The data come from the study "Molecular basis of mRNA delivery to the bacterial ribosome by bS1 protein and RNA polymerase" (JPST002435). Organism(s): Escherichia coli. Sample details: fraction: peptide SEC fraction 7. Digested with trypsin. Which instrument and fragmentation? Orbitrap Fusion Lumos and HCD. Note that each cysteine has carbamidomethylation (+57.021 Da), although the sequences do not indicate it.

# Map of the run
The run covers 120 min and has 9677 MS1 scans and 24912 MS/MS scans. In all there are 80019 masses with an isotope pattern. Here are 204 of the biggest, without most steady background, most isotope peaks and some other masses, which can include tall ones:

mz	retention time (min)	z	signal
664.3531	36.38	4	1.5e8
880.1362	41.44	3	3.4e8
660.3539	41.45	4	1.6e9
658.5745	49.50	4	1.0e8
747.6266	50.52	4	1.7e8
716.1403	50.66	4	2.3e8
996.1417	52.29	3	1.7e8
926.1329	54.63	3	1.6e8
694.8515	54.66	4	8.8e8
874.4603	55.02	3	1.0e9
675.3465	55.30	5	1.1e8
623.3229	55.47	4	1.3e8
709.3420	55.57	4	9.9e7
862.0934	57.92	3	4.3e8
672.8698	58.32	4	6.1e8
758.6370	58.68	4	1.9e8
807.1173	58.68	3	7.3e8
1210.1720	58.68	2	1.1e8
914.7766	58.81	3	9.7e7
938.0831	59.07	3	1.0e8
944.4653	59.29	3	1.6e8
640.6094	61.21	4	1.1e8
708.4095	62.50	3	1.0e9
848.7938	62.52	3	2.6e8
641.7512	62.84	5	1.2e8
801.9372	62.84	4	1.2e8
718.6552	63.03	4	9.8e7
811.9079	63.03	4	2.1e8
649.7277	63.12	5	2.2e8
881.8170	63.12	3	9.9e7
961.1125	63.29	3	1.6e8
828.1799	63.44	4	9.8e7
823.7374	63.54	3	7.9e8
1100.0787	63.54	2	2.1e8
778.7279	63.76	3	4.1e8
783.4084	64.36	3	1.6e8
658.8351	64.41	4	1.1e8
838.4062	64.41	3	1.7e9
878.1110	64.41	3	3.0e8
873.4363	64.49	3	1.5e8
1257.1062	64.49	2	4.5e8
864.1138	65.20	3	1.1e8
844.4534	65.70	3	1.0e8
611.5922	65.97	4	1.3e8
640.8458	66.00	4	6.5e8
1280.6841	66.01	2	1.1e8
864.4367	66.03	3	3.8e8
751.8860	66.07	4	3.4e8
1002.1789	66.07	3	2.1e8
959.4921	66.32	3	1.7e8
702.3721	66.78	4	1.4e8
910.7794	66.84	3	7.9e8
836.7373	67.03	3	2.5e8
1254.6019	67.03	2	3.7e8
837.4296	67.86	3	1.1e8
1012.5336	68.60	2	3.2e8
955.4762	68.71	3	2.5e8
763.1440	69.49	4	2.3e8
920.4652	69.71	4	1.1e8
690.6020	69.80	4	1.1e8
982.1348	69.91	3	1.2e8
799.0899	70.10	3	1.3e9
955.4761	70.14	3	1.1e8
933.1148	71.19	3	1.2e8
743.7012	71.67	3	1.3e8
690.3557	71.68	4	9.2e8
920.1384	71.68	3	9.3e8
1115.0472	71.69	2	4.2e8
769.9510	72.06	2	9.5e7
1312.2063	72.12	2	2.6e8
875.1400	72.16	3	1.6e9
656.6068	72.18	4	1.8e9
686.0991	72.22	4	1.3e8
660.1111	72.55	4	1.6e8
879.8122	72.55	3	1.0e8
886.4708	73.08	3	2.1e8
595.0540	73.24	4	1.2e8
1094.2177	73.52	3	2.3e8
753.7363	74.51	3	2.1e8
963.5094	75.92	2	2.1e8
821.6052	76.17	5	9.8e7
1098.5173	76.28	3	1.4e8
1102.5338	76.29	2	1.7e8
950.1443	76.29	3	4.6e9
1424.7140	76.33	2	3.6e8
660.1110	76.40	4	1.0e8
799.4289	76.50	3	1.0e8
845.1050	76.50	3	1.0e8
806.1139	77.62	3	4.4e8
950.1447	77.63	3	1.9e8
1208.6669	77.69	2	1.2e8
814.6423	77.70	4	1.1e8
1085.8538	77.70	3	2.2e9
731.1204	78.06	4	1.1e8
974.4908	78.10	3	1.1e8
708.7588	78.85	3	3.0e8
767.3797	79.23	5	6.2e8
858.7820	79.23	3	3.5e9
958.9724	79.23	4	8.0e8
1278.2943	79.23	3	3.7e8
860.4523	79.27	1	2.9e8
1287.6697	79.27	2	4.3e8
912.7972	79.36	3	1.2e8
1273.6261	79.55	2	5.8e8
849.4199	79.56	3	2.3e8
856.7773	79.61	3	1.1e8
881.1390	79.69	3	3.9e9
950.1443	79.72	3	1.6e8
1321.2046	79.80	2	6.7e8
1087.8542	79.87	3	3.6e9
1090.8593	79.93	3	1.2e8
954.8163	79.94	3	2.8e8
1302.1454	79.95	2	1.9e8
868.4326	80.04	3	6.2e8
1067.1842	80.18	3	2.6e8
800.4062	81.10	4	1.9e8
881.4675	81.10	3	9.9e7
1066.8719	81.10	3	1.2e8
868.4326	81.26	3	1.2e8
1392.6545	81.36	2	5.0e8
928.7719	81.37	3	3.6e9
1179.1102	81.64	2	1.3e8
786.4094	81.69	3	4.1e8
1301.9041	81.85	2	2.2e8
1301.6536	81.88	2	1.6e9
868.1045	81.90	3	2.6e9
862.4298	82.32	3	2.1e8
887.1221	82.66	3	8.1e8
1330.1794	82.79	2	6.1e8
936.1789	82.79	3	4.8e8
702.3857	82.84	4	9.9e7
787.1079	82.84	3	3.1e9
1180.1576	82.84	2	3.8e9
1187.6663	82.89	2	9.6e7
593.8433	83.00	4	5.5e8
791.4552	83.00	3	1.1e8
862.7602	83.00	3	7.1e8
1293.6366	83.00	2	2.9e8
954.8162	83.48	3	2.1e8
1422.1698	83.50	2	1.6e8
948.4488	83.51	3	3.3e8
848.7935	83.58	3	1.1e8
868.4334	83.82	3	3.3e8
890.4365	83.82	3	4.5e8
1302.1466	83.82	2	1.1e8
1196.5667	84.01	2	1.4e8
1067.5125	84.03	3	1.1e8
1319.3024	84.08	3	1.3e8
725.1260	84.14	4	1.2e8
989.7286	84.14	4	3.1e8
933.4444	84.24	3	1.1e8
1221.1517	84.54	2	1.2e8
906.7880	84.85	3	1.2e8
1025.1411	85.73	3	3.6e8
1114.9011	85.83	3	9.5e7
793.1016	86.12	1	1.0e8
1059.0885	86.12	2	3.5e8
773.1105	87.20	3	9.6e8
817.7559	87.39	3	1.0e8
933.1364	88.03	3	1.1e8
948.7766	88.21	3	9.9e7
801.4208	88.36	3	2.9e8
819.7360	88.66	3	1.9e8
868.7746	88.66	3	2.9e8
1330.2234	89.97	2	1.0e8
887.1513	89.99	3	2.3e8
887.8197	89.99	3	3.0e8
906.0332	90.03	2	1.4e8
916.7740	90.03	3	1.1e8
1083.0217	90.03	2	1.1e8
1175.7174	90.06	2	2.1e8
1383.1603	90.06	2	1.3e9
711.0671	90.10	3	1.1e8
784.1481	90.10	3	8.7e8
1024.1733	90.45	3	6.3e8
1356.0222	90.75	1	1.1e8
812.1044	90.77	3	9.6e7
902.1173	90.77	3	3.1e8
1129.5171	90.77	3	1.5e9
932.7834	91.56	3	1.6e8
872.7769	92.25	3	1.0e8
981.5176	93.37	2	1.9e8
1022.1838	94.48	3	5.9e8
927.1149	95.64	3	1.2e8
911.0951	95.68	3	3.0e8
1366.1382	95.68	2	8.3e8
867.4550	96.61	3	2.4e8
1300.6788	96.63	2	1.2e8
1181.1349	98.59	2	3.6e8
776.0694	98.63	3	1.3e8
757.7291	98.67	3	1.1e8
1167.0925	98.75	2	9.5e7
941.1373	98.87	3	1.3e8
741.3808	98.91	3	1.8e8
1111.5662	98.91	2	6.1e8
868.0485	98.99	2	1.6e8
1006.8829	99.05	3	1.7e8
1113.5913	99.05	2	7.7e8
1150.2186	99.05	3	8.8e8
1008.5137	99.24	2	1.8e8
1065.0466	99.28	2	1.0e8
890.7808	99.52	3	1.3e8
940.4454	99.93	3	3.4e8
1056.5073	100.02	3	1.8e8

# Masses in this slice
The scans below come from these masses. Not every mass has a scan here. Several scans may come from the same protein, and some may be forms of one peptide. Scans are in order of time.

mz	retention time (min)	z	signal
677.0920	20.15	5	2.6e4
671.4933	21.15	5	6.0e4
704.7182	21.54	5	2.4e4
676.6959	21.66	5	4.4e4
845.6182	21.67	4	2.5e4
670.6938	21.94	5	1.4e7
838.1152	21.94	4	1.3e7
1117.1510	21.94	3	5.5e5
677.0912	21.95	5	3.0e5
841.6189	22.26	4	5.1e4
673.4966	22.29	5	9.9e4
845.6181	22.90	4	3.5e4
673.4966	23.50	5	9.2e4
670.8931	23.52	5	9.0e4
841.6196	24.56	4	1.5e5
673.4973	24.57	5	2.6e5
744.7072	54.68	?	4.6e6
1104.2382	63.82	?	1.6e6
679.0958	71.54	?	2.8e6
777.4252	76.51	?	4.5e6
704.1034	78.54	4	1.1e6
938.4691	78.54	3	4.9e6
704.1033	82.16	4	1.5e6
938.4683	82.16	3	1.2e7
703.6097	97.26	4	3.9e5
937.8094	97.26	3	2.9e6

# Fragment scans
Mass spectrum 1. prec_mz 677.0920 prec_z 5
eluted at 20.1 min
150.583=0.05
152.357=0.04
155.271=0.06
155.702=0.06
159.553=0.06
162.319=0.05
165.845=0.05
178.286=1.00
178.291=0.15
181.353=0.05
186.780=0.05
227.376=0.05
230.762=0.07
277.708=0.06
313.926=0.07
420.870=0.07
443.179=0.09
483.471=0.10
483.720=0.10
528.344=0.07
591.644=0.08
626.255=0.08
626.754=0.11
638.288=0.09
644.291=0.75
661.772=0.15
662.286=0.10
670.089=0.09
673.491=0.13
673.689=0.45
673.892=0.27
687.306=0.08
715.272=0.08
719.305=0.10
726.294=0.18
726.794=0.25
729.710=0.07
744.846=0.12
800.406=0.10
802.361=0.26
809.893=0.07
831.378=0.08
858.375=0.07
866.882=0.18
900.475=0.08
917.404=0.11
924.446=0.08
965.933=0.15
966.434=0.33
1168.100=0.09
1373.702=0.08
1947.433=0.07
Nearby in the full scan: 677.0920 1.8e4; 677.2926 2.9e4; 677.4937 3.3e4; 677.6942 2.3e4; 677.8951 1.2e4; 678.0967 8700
Putative peptide: MAEENKW(+31.99)TDNAEPTEDSSDYHVTTSQHAR (35%)
From: Translation initiation factor IF-2 (infB, P0A706), if the peptide is right
Peak assignments:
- y7, 800.406
- y13++, 744.846
- y14++, 802.361
- y15++, 866.882
- y16++, 917.404
- y17++, 965.933
- y17+++, 644.291
- y18+++, 687.306
- b10++, 626.255
- b11++, 661.772
- b12++, 726.294
- y15-NH3++, 858.375
- p-H2O^5, 673.491
- p-NH3^5, 673.689
- int. PTED, 443.179
- b10++ 13C, 626.754
- p-NH3^5 13C, 673.892
- b12++ 13C, 726.794
- y17++ 13C, 966.434

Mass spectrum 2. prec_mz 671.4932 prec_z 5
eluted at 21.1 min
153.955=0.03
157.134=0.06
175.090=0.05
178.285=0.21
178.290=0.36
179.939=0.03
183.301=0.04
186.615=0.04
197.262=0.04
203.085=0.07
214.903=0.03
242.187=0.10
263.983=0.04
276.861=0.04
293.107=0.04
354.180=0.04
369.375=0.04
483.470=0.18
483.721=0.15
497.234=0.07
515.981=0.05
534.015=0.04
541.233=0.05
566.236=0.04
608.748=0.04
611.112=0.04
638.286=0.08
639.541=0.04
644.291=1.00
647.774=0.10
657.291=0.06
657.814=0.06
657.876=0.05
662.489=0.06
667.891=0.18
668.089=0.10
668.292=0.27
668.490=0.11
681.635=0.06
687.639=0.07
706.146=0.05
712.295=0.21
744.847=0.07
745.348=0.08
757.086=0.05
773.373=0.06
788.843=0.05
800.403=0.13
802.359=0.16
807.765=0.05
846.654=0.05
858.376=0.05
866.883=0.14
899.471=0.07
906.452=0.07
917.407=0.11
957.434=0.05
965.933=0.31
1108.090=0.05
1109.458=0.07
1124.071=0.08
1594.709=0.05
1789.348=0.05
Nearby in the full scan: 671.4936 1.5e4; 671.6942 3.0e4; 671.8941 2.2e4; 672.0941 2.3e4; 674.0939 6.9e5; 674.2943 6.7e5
Putative peptide: MAEENKW(+3.99)TDNAEPTEDSSDYHVTTSQHAR (35%)
From: Translation initiation factor IF-2 (infB, P0A706), if the peptide is right
Peak assignments:
- y7, 800.403
- y8, 899.471
- y11++, 657.814
- y13++, 744.847
- y14++, 802.359
- y15++, 866.883
- y16++, 917.407
- y17++, 965.933
- y17+++, 644.291
- b2, 203.085
- b9, 1109.458
- b11++, 647.774
- b12++, 712.295
- y15-NH3++, 858.376
- a2, 175.090
- p-H2O^5, 667.891
- p-NH3^5, 668.089
- p-NH3^5 13C, 668.292
- p-NH3^5 13C2, 668.490
- y13++ 13C, 745.348

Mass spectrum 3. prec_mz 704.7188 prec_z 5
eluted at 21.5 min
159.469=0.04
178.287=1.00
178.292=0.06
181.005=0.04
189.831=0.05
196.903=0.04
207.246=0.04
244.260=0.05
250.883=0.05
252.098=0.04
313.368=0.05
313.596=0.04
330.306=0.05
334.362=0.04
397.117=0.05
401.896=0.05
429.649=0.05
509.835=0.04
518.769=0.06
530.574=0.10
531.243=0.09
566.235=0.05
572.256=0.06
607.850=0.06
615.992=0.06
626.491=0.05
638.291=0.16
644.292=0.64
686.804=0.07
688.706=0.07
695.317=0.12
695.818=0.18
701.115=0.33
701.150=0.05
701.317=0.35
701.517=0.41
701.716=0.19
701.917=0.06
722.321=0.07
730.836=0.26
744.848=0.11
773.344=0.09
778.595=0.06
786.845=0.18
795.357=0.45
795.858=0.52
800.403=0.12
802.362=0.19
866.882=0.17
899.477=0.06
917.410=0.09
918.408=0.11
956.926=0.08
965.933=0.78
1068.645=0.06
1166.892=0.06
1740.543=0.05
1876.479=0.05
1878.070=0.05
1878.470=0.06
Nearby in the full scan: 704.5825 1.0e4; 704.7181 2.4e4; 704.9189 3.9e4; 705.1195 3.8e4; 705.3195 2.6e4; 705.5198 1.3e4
Putative peptide: RMAE(+14.02)ENKWTDNAEPTEDSSDYHVTTSQHAR (10%); RMAEE(+14.02)NKWTDNAEPTEDSSDYHVTTSQHAR (10%); R(+14.02)MAEENKWTDNAEPTEDSSDYHVTTSQHAR (5%); RMAEENKWTD(+14.02)NAEPTEDSSDYHVTTSQHAR (5%)
These differ only in where the modification sits.
From: Translation initiation factor IF-2 (infB, P0A706), if the peptide is right
Peak assignments, taking the likeliest candidate:
- y7, 800.403
- y8, 899.477
- y9++, 518.769
- y13++, 744.848
- y14++, 802.362
- y15++, 866.882
- y16++, 917.410
- y17++, 965.933
- y17+++, 644.292
- b10++, 638.291
- b11++, 695.317
- b12++, 730.836
- b13++, 795.357
- b13+++, 530.574
- y17-H2O++, 956.926
- b11-NH3++, 686.804
- b12-NH3++, 722.321
- b13-NH3++, 786.845
- p-H2O^5, 701.115
- b11++ 13C, 695.818
- p-H2O^5 13C, 701.317
- p-H2O^5 13C2, 701.517
- p-H2O^5 13C3, 701.716
- b13++ 13C, 795.858

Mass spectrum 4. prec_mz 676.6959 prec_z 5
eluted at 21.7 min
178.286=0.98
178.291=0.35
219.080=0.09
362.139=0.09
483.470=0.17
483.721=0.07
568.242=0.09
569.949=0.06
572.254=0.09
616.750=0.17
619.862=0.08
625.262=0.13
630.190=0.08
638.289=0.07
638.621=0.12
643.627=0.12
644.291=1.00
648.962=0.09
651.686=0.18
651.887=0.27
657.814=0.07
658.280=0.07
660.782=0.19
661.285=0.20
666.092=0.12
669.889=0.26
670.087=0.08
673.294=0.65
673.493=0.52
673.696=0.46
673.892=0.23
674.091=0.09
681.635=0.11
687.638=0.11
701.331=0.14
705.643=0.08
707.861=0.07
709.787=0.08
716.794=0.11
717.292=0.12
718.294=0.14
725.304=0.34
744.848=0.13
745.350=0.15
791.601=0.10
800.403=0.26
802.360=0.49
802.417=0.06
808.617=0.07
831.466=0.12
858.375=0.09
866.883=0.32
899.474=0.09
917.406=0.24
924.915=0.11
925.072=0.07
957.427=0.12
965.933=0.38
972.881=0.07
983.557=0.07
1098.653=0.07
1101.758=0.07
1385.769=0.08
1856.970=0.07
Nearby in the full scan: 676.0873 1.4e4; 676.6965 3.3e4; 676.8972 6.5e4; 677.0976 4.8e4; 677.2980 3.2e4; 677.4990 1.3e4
Putative peptide: M(+15.99)AE(+14.02)ENKWTDNAEPTEDSSDYHVTTSQHAR (80%); M(+15.99)AEE(+14.02)NKWTDNAEPTEDSSDYHVTTSQHAR (5%)
These differ only in where the modification sits.
From: Translation initiation factor IF-2 (infB, P0A706)
Peak assignments, taking the likeliest candidate:
- y7, 800.403
- y8, 899.474
- y11++, 657.814
- y12++, 701.331
- y13++, 744.848
- y14++, 802.360
- y15++, 866.883
- y16++, 917.406
- y17++, 965.933
- y17+++, 644.291
- b2, 219.080
- b3, 362.139
- b9++, 568.242
- b10++, 625.262
- b11++, 660.782
- b12++, 725.304
- y15-NH3++, 858.375
- y17-NH3++, 957.427
- b10-NH3++, 616.750
- b12-NH3++, 716.794
- p-NH3^5, 673.294
- b11++ 13C, 661.285
- p-NH3^5 13C, 673.493
- p-NH3^5 13C2, 673.696
- p-NH3^5 13C3, 673.892
- b12-NH3++ 13C, 717.292
- y13++ 13C, 745.350

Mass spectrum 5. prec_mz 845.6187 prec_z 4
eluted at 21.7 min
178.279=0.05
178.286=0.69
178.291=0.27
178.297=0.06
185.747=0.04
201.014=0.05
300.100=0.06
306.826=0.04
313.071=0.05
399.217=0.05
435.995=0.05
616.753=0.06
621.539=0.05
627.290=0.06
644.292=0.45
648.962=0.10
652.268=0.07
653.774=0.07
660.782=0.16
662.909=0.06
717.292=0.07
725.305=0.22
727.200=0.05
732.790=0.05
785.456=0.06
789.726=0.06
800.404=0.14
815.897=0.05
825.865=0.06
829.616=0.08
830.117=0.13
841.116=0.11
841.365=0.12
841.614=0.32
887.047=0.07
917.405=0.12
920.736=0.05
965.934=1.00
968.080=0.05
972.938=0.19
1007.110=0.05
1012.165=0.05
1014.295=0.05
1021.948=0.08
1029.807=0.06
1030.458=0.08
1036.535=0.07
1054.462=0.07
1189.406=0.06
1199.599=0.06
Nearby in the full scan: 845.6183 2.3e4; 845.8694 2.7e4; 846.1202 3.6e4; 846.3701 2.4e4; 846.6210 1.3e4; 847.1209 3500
Putative peptide: M(+15.99)AE(+14.02)ENKWTDNAEPTEDSSDYHVTTSQHAR (15%); M(+15.99)AEE(+14.02)NKWTDNAEPTEDSSDYHVTTSQHAR (15%); M(+15.99)AEENKWTD(+14.02)NAEPTEDSSDYHVTTSQHAR (5%)
These differ only in where the modification sits.
From: Translation initiation factor IF-2 (infB, P0A706), if the peptide is right
Peak assignments, taking the likeliest candidate:
- y7, 800.404
- y9, 1036.535
- y10, 1199.599
- y16++, 917.405
- y17++, 965.934
- y17+++, 644.292
- y18++, 1030.458
- y27+++, 1054.462
- b11++, 660.782
- b12++, 725.305
- y18-NH3++, 1021.948
- b10-NH3++, 616.753
- b11-NH3++, 652.268
- p-CH4SO++++, 829.616
- p-H2O++++, 841.116
- p-NH3++++, 841.365
- p-NH3++++ 13C, 841.614

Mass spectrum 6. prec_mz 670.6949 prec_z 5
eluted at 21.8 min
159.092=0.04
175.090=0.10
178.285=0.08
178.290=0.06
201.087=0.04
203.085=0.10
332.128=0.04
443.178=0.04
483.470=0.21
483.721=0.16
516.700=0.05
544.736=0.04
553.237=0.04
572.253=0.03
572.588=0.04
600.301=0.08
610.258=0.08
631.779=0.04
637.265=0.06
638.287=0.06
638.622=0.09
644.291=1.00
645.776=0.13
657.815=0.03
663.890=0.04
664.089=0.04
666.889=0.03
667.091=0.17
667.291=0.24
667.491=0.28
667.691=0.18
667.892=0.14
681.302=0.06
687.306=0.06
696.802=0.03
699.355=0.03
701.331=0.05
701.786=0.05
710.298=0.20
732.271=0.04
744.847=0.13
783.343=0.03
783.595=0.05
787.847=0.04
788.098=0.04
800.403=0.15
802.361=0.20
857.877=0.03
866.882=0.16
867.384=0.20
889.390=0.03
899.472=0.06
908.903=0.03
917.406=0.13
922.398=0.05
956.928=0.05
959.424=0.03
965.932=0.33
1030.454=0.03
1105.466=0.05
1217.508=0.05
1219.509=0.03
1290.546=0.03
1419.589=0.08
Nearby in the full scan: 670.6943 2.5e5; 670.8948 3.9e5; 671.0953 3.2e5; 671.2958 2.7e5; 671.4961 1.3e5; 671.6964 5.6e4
Putative peptide: MAEENKWTDNAEPTEDSSDYHVTTSQHAR (99%)
From: Translation initiation factor IF-2 (infB, P0A706)
Peak assignments:
- y6, 699.355
- y7, 800.403
- y8, 899.472
- y10++, 600.301
- y11++, 657.815
- y12++, 701.331
- y13++, 744.847
- y14++, 802.361
- y15++, 866.882
- y16++, 917.406
- y17++, 965.932
- y17+++, 644.291
- y18++, 1030.454
- y18+++, 687.306
- b2, 203.085
- b3, 332.128
- b7, 889.390
- b9, 1105.466
- b9++, 553.237
- b10, 1219.509
- b10++, 610.258
- b11, 1290.546
- b11++, 645.776
- b12, 1419.589
- b12++, 710.298
- y15-H2O++, 857.877
- y17-H2O++, 956.928
- b11-NH3++, 637.265
- b12-NH3++, 701.786
- a2, 175.090
- p-H2O^5, 667.091
- p-NH3^5, 667.291
- int. AE, 201.087
- int. PTED, 443.178
- imm(W), 159.092
- p-NH3^5 13C, 667.491
- p-NH3^5 13C2, 667.691
- p-NH3^5 13C3, 667.892
- y15++ 13C, 867.384

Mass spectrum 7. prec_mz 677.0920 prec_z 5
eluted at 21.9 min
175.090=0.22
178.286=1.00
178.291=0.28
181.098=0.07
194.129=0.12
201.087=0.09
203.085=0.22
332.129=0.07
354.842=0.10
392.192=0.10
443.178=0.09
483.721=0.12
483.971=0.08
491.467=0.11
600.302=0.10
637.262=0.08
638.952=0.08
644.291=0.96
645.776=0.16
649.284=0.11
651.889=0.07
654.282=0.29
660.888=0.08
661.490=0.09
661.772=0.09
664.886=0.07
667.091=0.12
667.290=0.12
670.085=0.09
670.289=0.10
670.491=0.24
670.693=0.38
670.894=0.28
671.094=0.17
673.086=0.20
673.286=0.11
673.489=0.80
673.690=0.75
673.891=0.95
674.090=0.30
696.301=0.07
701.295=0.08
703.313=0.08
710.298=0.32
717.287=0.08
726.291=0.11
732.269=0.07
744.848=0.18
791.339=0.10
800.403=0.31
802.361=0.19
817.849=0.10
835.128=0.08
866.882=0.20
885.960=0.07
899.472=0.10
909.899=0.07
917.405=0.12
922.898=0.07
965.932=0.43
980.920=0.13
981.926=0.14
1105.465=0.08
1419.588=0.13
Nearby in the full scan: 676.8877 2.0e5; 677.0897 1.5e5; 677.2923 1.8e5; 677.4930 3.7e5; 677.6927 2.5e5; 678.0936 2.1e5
Putative peptide: M(+15.99)AEENKW(+15.99)TDNAEPTEDSSDYHVTTSQHAR (35%)
From: Translation initiation factor IF-2 (infB, P0A706), if the peptide is right
Peak assignments:
- y7, 800.403
- y8, 899.472
- y10++, 600.302
- y13++, 744.848
- y14++, 802.361
- y15++, 866.882
- y16++, 917.405
- y17++, 965.932
- y17+++, 644.291
- b11++, 661.772
- b12++, 726.291
- y7-NH3++, 392.192
- b6-H2O, 701.295
- b12-H2O++, 717.287
- p-H2O^5, 673.489
- p-NH3^5, 673.690
- int. PTED, 443.178
- p-NH3^5 13C, 673.891
- p-NH3^5 13C2, 674.090

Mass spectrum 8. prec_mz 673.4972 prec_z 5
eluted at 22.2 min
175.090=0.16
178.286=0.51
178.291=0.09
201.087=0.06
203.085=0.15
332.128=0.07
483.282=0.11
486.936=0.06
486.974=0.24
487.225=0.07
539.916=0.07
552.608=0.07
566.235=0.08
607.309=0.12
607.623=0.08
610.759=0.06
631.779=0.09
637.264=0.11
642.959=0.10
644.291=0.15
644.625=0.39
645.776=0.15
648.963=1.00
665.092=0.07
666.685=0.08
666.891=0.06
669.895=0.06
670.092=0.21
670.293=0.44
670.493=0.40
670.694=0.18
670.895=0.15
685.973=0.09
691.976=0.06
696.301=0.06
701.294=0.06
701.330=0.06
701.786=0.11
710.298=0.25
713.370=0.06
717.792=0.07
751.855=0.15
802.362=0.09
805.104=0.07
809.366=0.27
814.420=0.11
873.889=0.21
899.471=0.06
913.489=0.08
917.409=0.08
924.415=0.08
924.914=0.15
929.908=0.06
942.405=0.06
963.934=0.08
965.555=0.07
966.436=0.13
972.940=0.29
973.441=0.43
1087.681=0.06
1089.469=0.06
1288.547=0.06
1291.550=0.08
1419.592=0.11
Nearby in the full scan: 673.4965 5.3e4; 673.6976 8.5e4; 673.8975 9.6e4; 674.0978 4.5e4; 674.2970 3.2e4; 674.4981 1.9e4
Putative peptide: MAEENKWTDNAEPTEDSSDYHVTTSQHAR(+14.02) (35%)
From: Translation initiation factor IF-2 (infB, P0A706), if the peptide is right
Peak assignments:
- y6, 713.370
- y7, 814.420
- y8, 913.489
- y10++, 607.309
- y13++, 751.855
- y14++, 809.366
- y14+++, 539.916
- y15++, 873.889
- y16++, 924.415
- y17++, 972.940
- y17+++, 648.963
- y18+++, 691.976
- b2, 203.085
- b3, 332.128
- b11++, 645.776
- b12, 1419.592
- b12++, 710.298
- y17-H2O++, 963.934
- b11-NH3++, 637.264
- b12-H2O++, 701.294
- b12-NH3++, 701.786
- a2, 175.090
- p-H2O^5, 669.895
- p-NH3^5, 670.092
- int. AE, 201.087
- p-NH3^5 13C, 670.293
- p-NH3^5 13C2, 670.493
- p-NH3^5 13C3, 670.694
- y16++ 13C, 924.914
- y17++ 13C, 973.441

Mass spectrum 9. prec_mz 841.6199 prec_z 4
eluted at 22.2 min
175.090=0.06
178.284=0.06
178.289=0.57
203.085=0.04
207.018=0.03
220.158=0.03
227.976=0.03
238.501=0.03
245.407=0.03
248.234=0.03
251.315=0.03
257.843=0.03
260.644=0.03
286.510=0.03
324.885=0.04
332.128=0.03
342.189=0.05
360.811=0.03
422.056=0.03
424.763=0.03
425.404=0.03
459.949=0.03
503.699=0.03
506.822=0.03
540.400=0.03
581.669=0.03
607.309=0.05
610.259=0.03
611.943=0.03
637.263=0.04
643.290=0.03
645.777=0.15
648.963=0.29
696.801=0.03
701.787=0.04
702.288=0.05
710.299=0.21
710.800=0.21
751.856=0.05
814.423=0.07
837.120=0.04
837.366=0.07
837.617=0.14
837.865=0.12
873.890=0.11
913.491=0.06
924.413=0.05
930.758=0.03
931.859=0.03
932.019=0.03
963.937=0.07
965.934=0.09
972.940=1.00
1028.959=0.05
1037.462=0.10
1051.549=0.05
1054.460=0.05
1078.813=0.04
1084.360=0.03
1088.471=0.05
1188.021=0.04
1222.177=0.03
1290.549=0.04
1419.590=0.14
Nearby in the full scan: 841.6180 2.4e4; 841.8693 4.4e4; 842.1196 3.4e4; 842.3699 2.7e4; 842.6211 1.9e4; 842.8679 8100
Putative peptide: MAEENKWTDNAEPTEDSSDYHVTTSQHAR(+14.02) (35%)
From: Translation initiation factor IF-2 (infB, P0A706), if the peptide is right
Peak assignments:
- y7, 814.423
- y8, 913.491
- y10++, 607.309
- y13++, 751.856
- y15++, 873.890
- y16++, 924.413
- y17++, 972.940
- y17+++, 648.963
- y18++, 1037.462
- y27+++, 1054.460
- b2, 203.085
- b3, 332.128
- b10++, 610.259
- b11, 1290.549
- b11++, 645.777
- b12, 1419.590
- b12++, 710.299
- y17-H2O++, 963.937
- b11-NH3++, 637.263
- b12-NH3++, 701.787
- a2, 175.090
- p-H2O++++, 837.120
- p-NH3++++, 837.366
- b12-NH3++ 13C, 702.288
- b12++ 13C, 710.800
- p-NH3++++ 13C, 837.617
- p-NH3++++ 13C2, 837.865

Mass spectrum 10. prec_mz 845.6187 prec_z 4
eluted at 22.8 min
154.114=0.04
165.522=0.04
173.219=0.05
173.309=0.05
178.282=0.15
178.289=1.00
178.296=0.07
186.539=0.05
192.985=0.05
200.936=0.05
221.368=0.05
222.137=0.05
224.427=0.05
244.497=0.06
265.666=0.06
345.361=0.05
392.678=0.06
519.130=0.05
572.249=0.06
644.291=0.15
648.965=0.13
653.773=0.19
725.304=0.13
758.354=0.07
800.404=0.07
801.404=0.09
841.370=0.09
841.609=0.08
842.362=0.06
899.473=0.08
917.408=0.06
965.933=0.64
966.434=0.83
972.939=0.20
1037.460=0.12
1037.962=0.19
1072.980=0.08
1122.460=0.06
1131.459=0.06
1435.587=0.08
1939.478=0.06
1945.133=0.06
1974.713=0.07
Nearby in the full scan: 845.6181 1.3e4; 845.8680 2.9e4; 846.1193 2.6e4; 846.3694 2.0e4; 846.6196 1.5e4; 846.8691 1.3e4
Putative peptide: M(+15.99)AEENKWTDNAE(+14.02)PTEDSSDYHVTTSQHAR (35%)
From: Translation initiation factor IF-2 (infB, P0A706), if the peptide is right
Peak assignments:
- y7, 800.404
- y8, 899.473
- y16++, 917.408
- y17++, 965.933
- y17+++, 644.291
- y18++, 1037.460
- y19++, 1072.980
- b11++, 653.773
- b12++, 725.304
- y17++ 13C, 966.434
- y18++ 13C, 1037.962

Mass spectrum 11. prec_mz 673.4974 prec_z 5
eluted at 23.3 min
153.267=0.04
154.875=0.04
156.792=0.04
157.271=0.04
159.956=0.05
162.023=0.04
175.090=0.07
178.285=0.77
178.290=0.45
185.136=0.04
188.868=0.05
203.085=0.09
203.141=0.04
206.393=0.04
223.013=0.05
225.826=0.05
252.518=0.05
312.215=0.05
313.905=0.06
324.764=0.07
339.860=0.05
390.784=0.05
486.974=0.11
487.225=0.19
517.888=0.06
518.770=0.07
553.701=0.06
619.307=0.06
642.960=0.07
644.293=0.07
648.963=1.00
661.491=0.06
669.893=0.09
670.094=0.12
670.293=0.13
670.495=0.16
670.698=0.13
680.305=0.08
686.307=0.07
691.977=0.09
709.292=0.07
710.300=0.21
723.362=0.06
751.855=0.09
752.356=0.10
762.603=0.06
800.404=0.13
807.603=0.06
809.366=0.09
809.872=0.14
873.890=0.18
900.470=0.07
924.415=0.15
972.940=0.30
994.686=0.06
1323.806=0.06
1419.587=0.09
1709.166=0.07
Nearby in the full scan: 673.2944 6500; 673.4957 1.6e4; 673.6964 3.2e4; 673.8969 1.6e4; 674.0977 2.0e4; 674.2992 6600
Putative peptide: no confident match

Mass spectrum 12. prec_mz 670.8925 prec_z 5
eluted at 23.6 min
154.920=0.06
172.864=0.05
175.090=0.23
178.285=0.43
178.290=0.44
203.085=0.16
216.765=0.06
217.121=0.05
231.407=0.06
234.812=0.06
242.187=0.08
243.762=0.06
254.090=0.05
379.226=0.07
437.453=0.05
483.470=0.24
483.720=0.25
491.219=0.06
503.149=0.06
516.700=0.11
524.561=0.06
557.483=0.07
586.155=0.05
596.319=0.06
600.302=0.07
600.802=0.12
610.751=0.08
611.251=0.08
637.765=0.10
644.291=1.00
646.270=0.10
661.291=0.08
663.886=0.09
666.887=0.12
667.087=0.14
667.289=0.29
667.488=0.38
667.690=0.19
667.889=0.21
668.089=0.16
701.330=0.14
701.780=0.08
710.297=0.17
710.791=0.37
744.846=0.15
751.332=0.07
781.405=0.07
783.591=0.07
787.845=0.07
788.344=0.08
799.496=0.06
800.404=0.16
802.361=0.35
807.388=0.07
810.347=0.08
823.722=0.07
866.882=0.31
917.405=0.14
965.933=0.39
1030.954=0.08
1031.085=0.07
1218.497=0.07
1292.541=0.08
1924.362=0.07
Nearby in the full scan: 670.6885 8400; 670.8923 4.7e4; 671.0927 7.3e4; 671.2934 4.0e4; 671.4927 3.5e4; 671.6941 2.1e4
Putative peptide: MAEEN(+0.98)KWTDNAEPTEDSSDYHVTTSQHAR (45%); MAEENKWTDN(+0.98)AEPTEDSSDYHVTTSQHAR (40%)
These differ only in where the modification sits.
From: Translation initiation factor IF-2 (infB, P0A706)
Peak assignments, taking the likeliest candidate:
- y7, 800.404
- y10++, 600.302
- y12++, 701.330
- y13++, 744.846
- y14++, 802.361
- y15++, 866.882
- y16++, 917.405
- y17++, 965.933
- y17+++, 644.291
- b2, 203.085
- b10++, 610.751
- b11++, 646.270
- b12++, 710.791
- b12-H2O++, 701.780
- a2, 175.090
- p-H2O^5, 667.289
- p-NH3^5, 667.488
- b10++ 13C, 611.251
- p-NH3^5 13C, 667.690
- p-NH3^5 13C2, 667.889
- p-NH3^5 13C3, 668.089

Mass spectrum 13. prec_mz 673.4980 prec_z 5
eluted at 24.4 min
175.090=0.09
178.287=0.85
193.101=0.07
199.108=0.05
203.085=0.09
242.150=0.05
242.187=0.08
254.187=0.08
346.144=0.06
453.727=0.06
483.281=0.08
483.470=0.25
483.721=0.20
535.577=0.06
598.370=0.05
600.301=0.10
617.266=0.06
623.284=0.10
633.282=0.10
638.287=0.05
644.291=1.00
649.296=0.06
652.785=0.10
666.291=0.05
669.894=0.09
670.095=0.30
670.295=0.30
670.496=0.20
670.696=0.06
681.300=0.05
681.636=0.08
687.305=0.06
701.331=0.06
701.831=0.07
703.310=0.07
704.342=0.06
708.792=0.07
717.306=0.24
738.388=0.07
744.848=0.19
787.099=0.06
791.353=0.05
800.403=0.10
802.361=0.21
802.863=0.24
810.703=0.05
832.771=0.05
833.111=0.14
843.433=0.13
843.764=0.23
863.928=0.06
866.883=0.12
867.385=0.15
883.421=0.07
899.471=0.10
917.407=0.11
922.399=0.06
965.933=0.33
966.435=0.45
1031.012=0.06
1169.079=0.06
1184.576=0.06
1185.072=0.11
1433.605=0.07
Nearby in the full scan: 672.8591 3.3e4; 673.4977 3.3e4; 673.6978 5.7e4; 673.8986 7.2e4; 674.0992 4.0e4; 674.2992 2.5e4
Putative peptide: unassigned

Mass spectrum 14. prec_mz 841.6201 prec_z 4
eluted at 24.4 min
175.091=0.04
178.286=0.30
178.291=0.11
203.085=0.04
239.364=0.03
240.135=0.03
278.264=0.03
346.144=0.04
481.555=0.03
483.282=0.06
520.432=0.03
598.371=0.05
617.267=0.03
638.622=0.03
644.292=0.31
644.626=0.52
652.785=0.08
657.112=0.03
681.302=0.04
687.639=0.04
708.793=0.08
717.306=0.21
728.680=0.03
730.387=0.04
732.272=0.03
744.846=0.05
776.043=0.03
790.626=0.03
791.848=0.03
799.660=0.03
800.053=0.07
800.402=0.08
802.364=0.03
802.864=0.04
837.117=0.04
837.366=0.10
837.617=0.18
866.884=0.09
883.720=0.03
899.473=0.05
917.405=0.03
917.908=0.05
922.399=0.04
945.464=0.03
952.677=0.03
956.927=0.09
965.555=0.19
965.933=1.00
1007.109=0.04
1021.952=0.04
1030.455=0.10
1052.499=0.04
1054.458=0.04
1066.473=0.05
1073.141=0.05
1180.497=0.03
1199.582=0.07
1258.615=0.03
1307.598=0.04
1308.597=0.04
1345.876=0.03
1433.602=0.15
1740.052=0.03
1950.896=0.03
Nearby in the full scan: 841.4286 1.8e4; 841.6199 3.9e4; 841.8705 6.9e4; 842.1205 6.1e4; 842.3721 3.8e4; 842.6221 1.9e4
Putative peptide: MAE(+14.02)ENKWTDNAEPTEDSSDYHVTTSQHAR (35%)
From: Translation initiation factor IF-2 (infB, P0A706), if the peptide is right
Peak assignments:
- y7, 800.402
- y8, 899.473
- y13++, 744.846
- y14++, 802.364
- y15++, 866.884
- y16++, 917.405
- y17++, 965.933
- y17+++, 644.292
- y18++, 1030.455
- y21++, 1180.497
- y27+++, 1054.458
- b2, 203.085
- b3, 346.144
- b10++, 617.267
- b11++, 652.785
- b12, 1433.602
- b12++, 717.306
- y17-H2O++, 956.927
- b12-NH3++, 708.793
- a2, 175.091
- p-H2O++++, 837.117
- p-NH3++++, 837.366
- y17+++ 13C, 644.626
- y14++ 13C, 802.864
- p-NH3++++ 13C, 837.617
- y16++ 13C, 917.908

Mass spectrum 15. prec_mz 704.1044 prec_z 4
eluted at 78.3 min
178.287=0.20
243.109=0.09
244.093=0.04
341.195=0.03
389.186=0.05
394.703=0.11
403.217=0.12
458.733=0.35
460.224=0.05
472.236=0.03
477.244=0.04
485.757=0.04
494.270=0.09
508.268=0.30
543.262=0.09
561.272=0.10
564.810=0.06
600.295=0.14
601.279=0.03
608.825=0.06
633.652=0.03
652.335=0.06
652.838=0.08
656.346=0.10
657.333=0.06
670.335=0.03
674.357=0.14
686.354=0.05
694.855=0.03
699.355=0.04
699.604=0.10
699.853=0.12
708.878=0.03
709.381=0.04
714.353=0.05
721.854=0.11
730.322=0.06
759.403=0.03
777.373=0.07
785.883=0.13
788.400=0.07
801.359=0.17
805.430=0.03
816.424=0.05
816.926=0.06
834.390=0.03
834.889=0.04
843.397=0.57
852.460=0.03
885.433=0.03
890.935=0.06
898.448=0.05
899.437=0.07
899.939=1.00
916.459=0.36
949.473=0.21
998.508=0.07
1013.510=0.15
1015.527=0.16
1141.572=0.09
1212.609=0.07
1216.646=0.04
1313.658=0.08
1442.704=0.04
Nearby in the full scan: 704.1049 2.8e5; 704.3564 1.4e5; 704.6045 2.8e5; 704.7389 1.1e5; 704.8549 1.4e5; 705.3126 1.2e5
Putative peptide: LGAM(+15.99)ATINQVIDQETAQLVAEEMGHK (99%)
From: Translation initiation factor IF-2 (infB, P0A706)
Peak assignments:
- y3, 341.195
- y4, 472.236
- y5, 601.279
- y6, 730.322
- y7, 801.359
- y9, 1013.510
- y10, 1141.572
- y11, 1212.609
- y12, 1313.658
- y12++, 657.333
- y13, 1442.704
- y13++, 721.854
- y14++, 785.883
- y15++, 843.397
- y16++, 899.939
- y16+++, 600.295
- y17++, 949.473
- b4, 389.186
- b5, 460.224
- b6, 561.272
- b7, 674.357
- b8, 788.400
- b9, 916.459
- b10, 1015.527
- y14-NH3++, 777.373
- y15-H2O++, 834.390
- y15-NH3++, 834.889
- y16-H2O++, 890.935
- b6-H2O, 543.262
- b7-H2O, 656.346
- b9-CH4SO, 852.460
- b9-H2O, 898.448
- b9-NH3, 899.437
- b10-NH3, 998.508
- p-H2O++++, 699.604
- p-NH3++++, 699.853
- int. NQ, 243.109
- int. DQ, 244.093

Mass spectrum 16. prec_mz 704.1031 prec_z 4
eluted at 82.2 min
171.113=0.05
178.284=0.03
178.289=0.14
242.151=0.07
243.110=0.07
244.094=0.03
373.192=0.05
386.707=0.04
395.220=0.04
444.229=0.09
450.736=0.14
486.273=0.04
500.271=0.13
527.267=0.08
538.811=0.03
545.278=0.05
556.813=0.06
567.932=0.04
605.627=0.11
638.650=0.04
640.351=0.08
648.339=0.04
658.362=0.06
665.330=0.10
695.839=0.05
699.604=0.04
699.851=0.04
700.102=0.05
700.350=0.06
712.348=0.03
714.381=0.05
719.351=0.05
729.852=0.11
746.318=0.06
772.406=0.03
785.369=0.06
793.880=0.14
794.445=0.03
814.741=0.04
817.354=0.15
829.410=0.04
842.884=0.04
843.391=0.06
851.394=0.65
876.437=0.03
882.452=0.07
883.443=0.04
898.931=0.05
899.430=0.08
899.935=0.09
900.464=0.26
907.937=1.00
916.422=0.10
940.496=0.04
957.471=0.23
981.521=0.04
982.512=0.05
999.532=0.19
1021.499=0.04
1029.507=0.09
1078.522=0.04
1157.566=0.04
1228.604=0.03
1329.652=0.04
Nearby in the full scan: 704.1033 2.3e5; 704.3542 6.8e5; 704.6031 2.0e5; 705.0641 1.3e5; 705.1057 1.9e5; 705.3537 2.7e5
Putative peptide: LGAMATINQVIDQETAQLVAEEM(+15.99)GHK (99%)
From: Translation initiation factor IF-2 (infB, P0A706)
Peak assignments:
- y6, 746.318
- y7, 817.354
- y8, 916.422
- y9, 1029.507
- y10, 1157.566
- y11, 1228.604
- y12, 1329.652
- y12++, 665.330
- y13++, 729.852
- y14++, 793.880
- y15++, 851.394
- y15+++, 567.932
- y16++, 907.937
- y16+++, 605.627
- y17++, 957.471
- y17+++, 638.650
- y18++, 1021.499
- y19++, 1078.522
- y19+++, 719.351
- b2, 171.113
- b3, 242.151
- b4, 373.192
- b5, 444.229
- b6, 545.278
- b7, 658.362
- b8, 772.406
- b9, 900.464
- b10, 999.532
- y14-NH3++, 785.369
- y15-NH3++, 842.884
- y16-H2O++, 898.931
- y16-NH3++, 899.430
- b6-H2O, 527.267
- b7-H2O, 640.351
- b9-H2O, 882.452
- b9-NH3, 883.443
- b10-H2O, 981.521
- b10-NH3, 982.512
- p-H2O++++, 699.604
- p-NH3++++, 699.851
- int. NQ, 243.110
- int. DQ, 244.094
- p-NH3++++ 13C, 700.102
- p-NH3++++ 13C2, 700.350
- y15-NH3++ 13C, 843.391
- y16-NH3++ 13C, 899.935

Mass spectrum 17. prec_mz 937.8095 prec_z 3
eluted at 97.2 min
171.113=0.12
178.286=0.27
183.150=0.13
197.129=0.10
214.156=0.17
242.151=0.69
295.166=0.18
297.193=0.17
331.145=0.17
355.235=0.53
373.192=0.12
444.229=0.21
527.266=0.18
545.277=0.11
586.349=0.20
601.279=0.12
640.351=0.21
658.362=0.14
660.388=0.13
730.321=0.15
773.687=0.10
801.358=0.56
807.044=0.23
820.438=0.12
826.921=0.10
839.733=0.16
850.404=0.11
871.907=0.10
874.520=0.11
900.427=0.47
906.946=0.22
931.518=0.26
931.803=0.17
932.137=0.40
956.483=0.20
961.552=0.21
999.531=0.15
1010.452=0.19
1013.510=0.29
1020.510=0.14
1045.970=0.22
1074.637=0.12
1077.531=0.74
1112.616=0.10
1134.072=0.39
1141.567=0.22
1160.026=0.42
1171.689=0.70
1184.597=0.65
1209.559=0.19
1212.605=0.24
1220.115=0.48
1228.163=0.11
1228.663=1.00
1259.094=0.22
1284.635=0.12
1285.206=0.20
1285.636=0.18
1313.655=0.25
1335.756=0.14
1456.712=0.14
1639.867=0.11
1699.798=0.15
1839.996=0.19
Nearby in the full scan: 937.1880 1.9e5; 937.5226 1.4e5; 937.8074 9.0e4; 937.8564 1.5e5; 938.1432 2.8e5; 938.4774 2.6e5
Compared with scan 16, the neutral mass is about 1.98 Da lighter. Shared peaks include scan 16's b2, b3, b4, b5, b6, b7 and b10. Moved by the same mass, divided by the ion's charge: that scan's y15++ to 850.404, y16++ to 906.946, y17++ to 956.483, y18++ to 1020.510, y19++ to 1077.531.
Putative peptide: LGAMATINQVIDQE(+14.02)TAQLVAEEMGHK (85%)
From: Translation initiation factor IF-2 (infB, P0A706)
Peak assignments:
- y5, 601.279
- y6, 730.321
- y7, 801.358
- y8, 900.427
- y9, 1013.510
- y10, 1141.567
- y11, 1212.605
- y12, 1313.655
- y13, 1456.712
- y15, 1699.798
- y15++, 850.404
- y16++, 906.946
- y17++, 956.483
- y18++, 1020.510
- y19++, 1077.531
- y20++, 1134.072
- y21++, 1184.597
- y22++, 1220.115
- y23++, 1285.636
- b2, 171.113
- b3, 242.151
- b4, 373.192
- b5, 444.229
- b6, 545.277
- b7, 658.362
- b10, 999.531
- b11, 1112.616
- b6-H2O, 527.266
- b7-H2O, 640.351
- a3, 214.156
- p-H2O+++, 931.803
- p-NH3+++, 932.137
- int. GAMA, 331.145

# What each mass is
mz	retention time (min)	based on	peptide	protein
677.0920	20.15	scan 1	MAEENKW(+31.99)TDNAEPTEDSSDYHVTTSQHAR (only a guess)	infB, if the peptide is right
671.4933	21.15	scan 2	MAEENKW(+3.99)TDNAEPTEDSSDYHVTTSQHAR (only a guess)	infB, if the peptide is right
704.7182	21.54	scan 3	RMAE(+14.02)ENKWTDNAEPTEDSSDYHVTTSQHAR (only a guess)	infB, if the peptide is right
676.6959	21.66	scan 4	M(+15.99)AE(+14.02)ENKWTDNAEPTEDSSDYHVTTSQHAR (site uncertain)	infB
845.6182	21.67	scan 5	M(+15.99)AE(+14.02)ENKWTDNAEPTEDSSDYHVTTSQHAR (only a guess)	infB, if the peptide is right
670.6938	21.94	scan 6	MAEENKWTDNAEPTEDSSDYHVTTSQHAR	infB
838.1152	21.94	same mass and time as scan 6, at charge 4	MAEENKWTDNAEPTEDSSDYHVTTSQHAR	infB
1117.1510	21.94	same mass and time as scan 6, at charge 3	MAEENKWTDNAEPTEDSSDYHVTTSQHAR	infB
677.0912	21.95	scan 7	M(+15.99)AEENKW(+15.99)TDNAEPTEDSSDYHVTTSQHAR (only a guess)	infB, if the peptide is right
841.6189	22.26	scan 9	MAEENKWTDNAEPTEDSSDYHVTTSQHAR(+14.02) (only a guess)	infB, if the peptide is right
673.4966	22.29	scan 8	MAEENKWTDNAEPTEDSSDYHVTTSQHAR(+14.02) (only a guess)	infB, if the peptide is right
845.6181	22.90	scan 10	M(+15.99)AEENKWTDNAE(+14.02)PTEDSSDYHVTTSQHAR (only a guess)	infB, if the peptide is right
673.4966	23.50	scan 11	unknown	-
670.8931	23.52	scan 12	MAEEN(+0.98)KWTDNAEPTEDSSDYHVTTSQHAR (site uncertain)	infB
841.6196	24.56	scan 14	MAE(+14.02)ENKWTDNAEPTEDSSDYHVTTSQHAR (only a guess)	infB, if the peptide is right
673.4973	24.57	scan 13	unknown	-
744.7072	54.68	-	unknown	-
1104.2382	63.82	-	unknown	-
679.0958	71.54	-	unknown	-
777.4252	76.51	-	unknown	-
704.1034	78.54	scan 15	LGAM(+15.99)ATINQVIDQETAQLVAEEMGHK	infB
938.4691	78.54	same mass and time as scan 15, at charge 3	LGAM(+15.99)ATINQVIDQETAQLVAEEMGHK	infB
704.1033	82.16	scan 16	LGAMATINQVIDQETAQLVAEEM(+15.99)GHK	infB
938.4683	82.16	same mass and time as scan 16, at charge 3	LGAMATINQVIDQETAQLVAEEM(+15.99)GHK	infB
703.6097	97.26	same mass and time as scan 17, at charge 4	LGAMATINQVIDQE(+14.02)TAQLVAEEMGHK	infB
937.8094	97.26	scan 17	LGAMATINQVIDQE(+14.02)TAQLVAEEMGHK	infB

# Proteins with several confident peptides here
- Scans 4, 6, 12, 15, 16 and 17: 2 peptides of Translation initiation factor IF-2 (infB, P0A706). These scans cover residues 209-237 and 339-364 of its 890 residues. Scans 1, 2, 3, 5, 7, 8, 9, 10 and 14 may belong here too.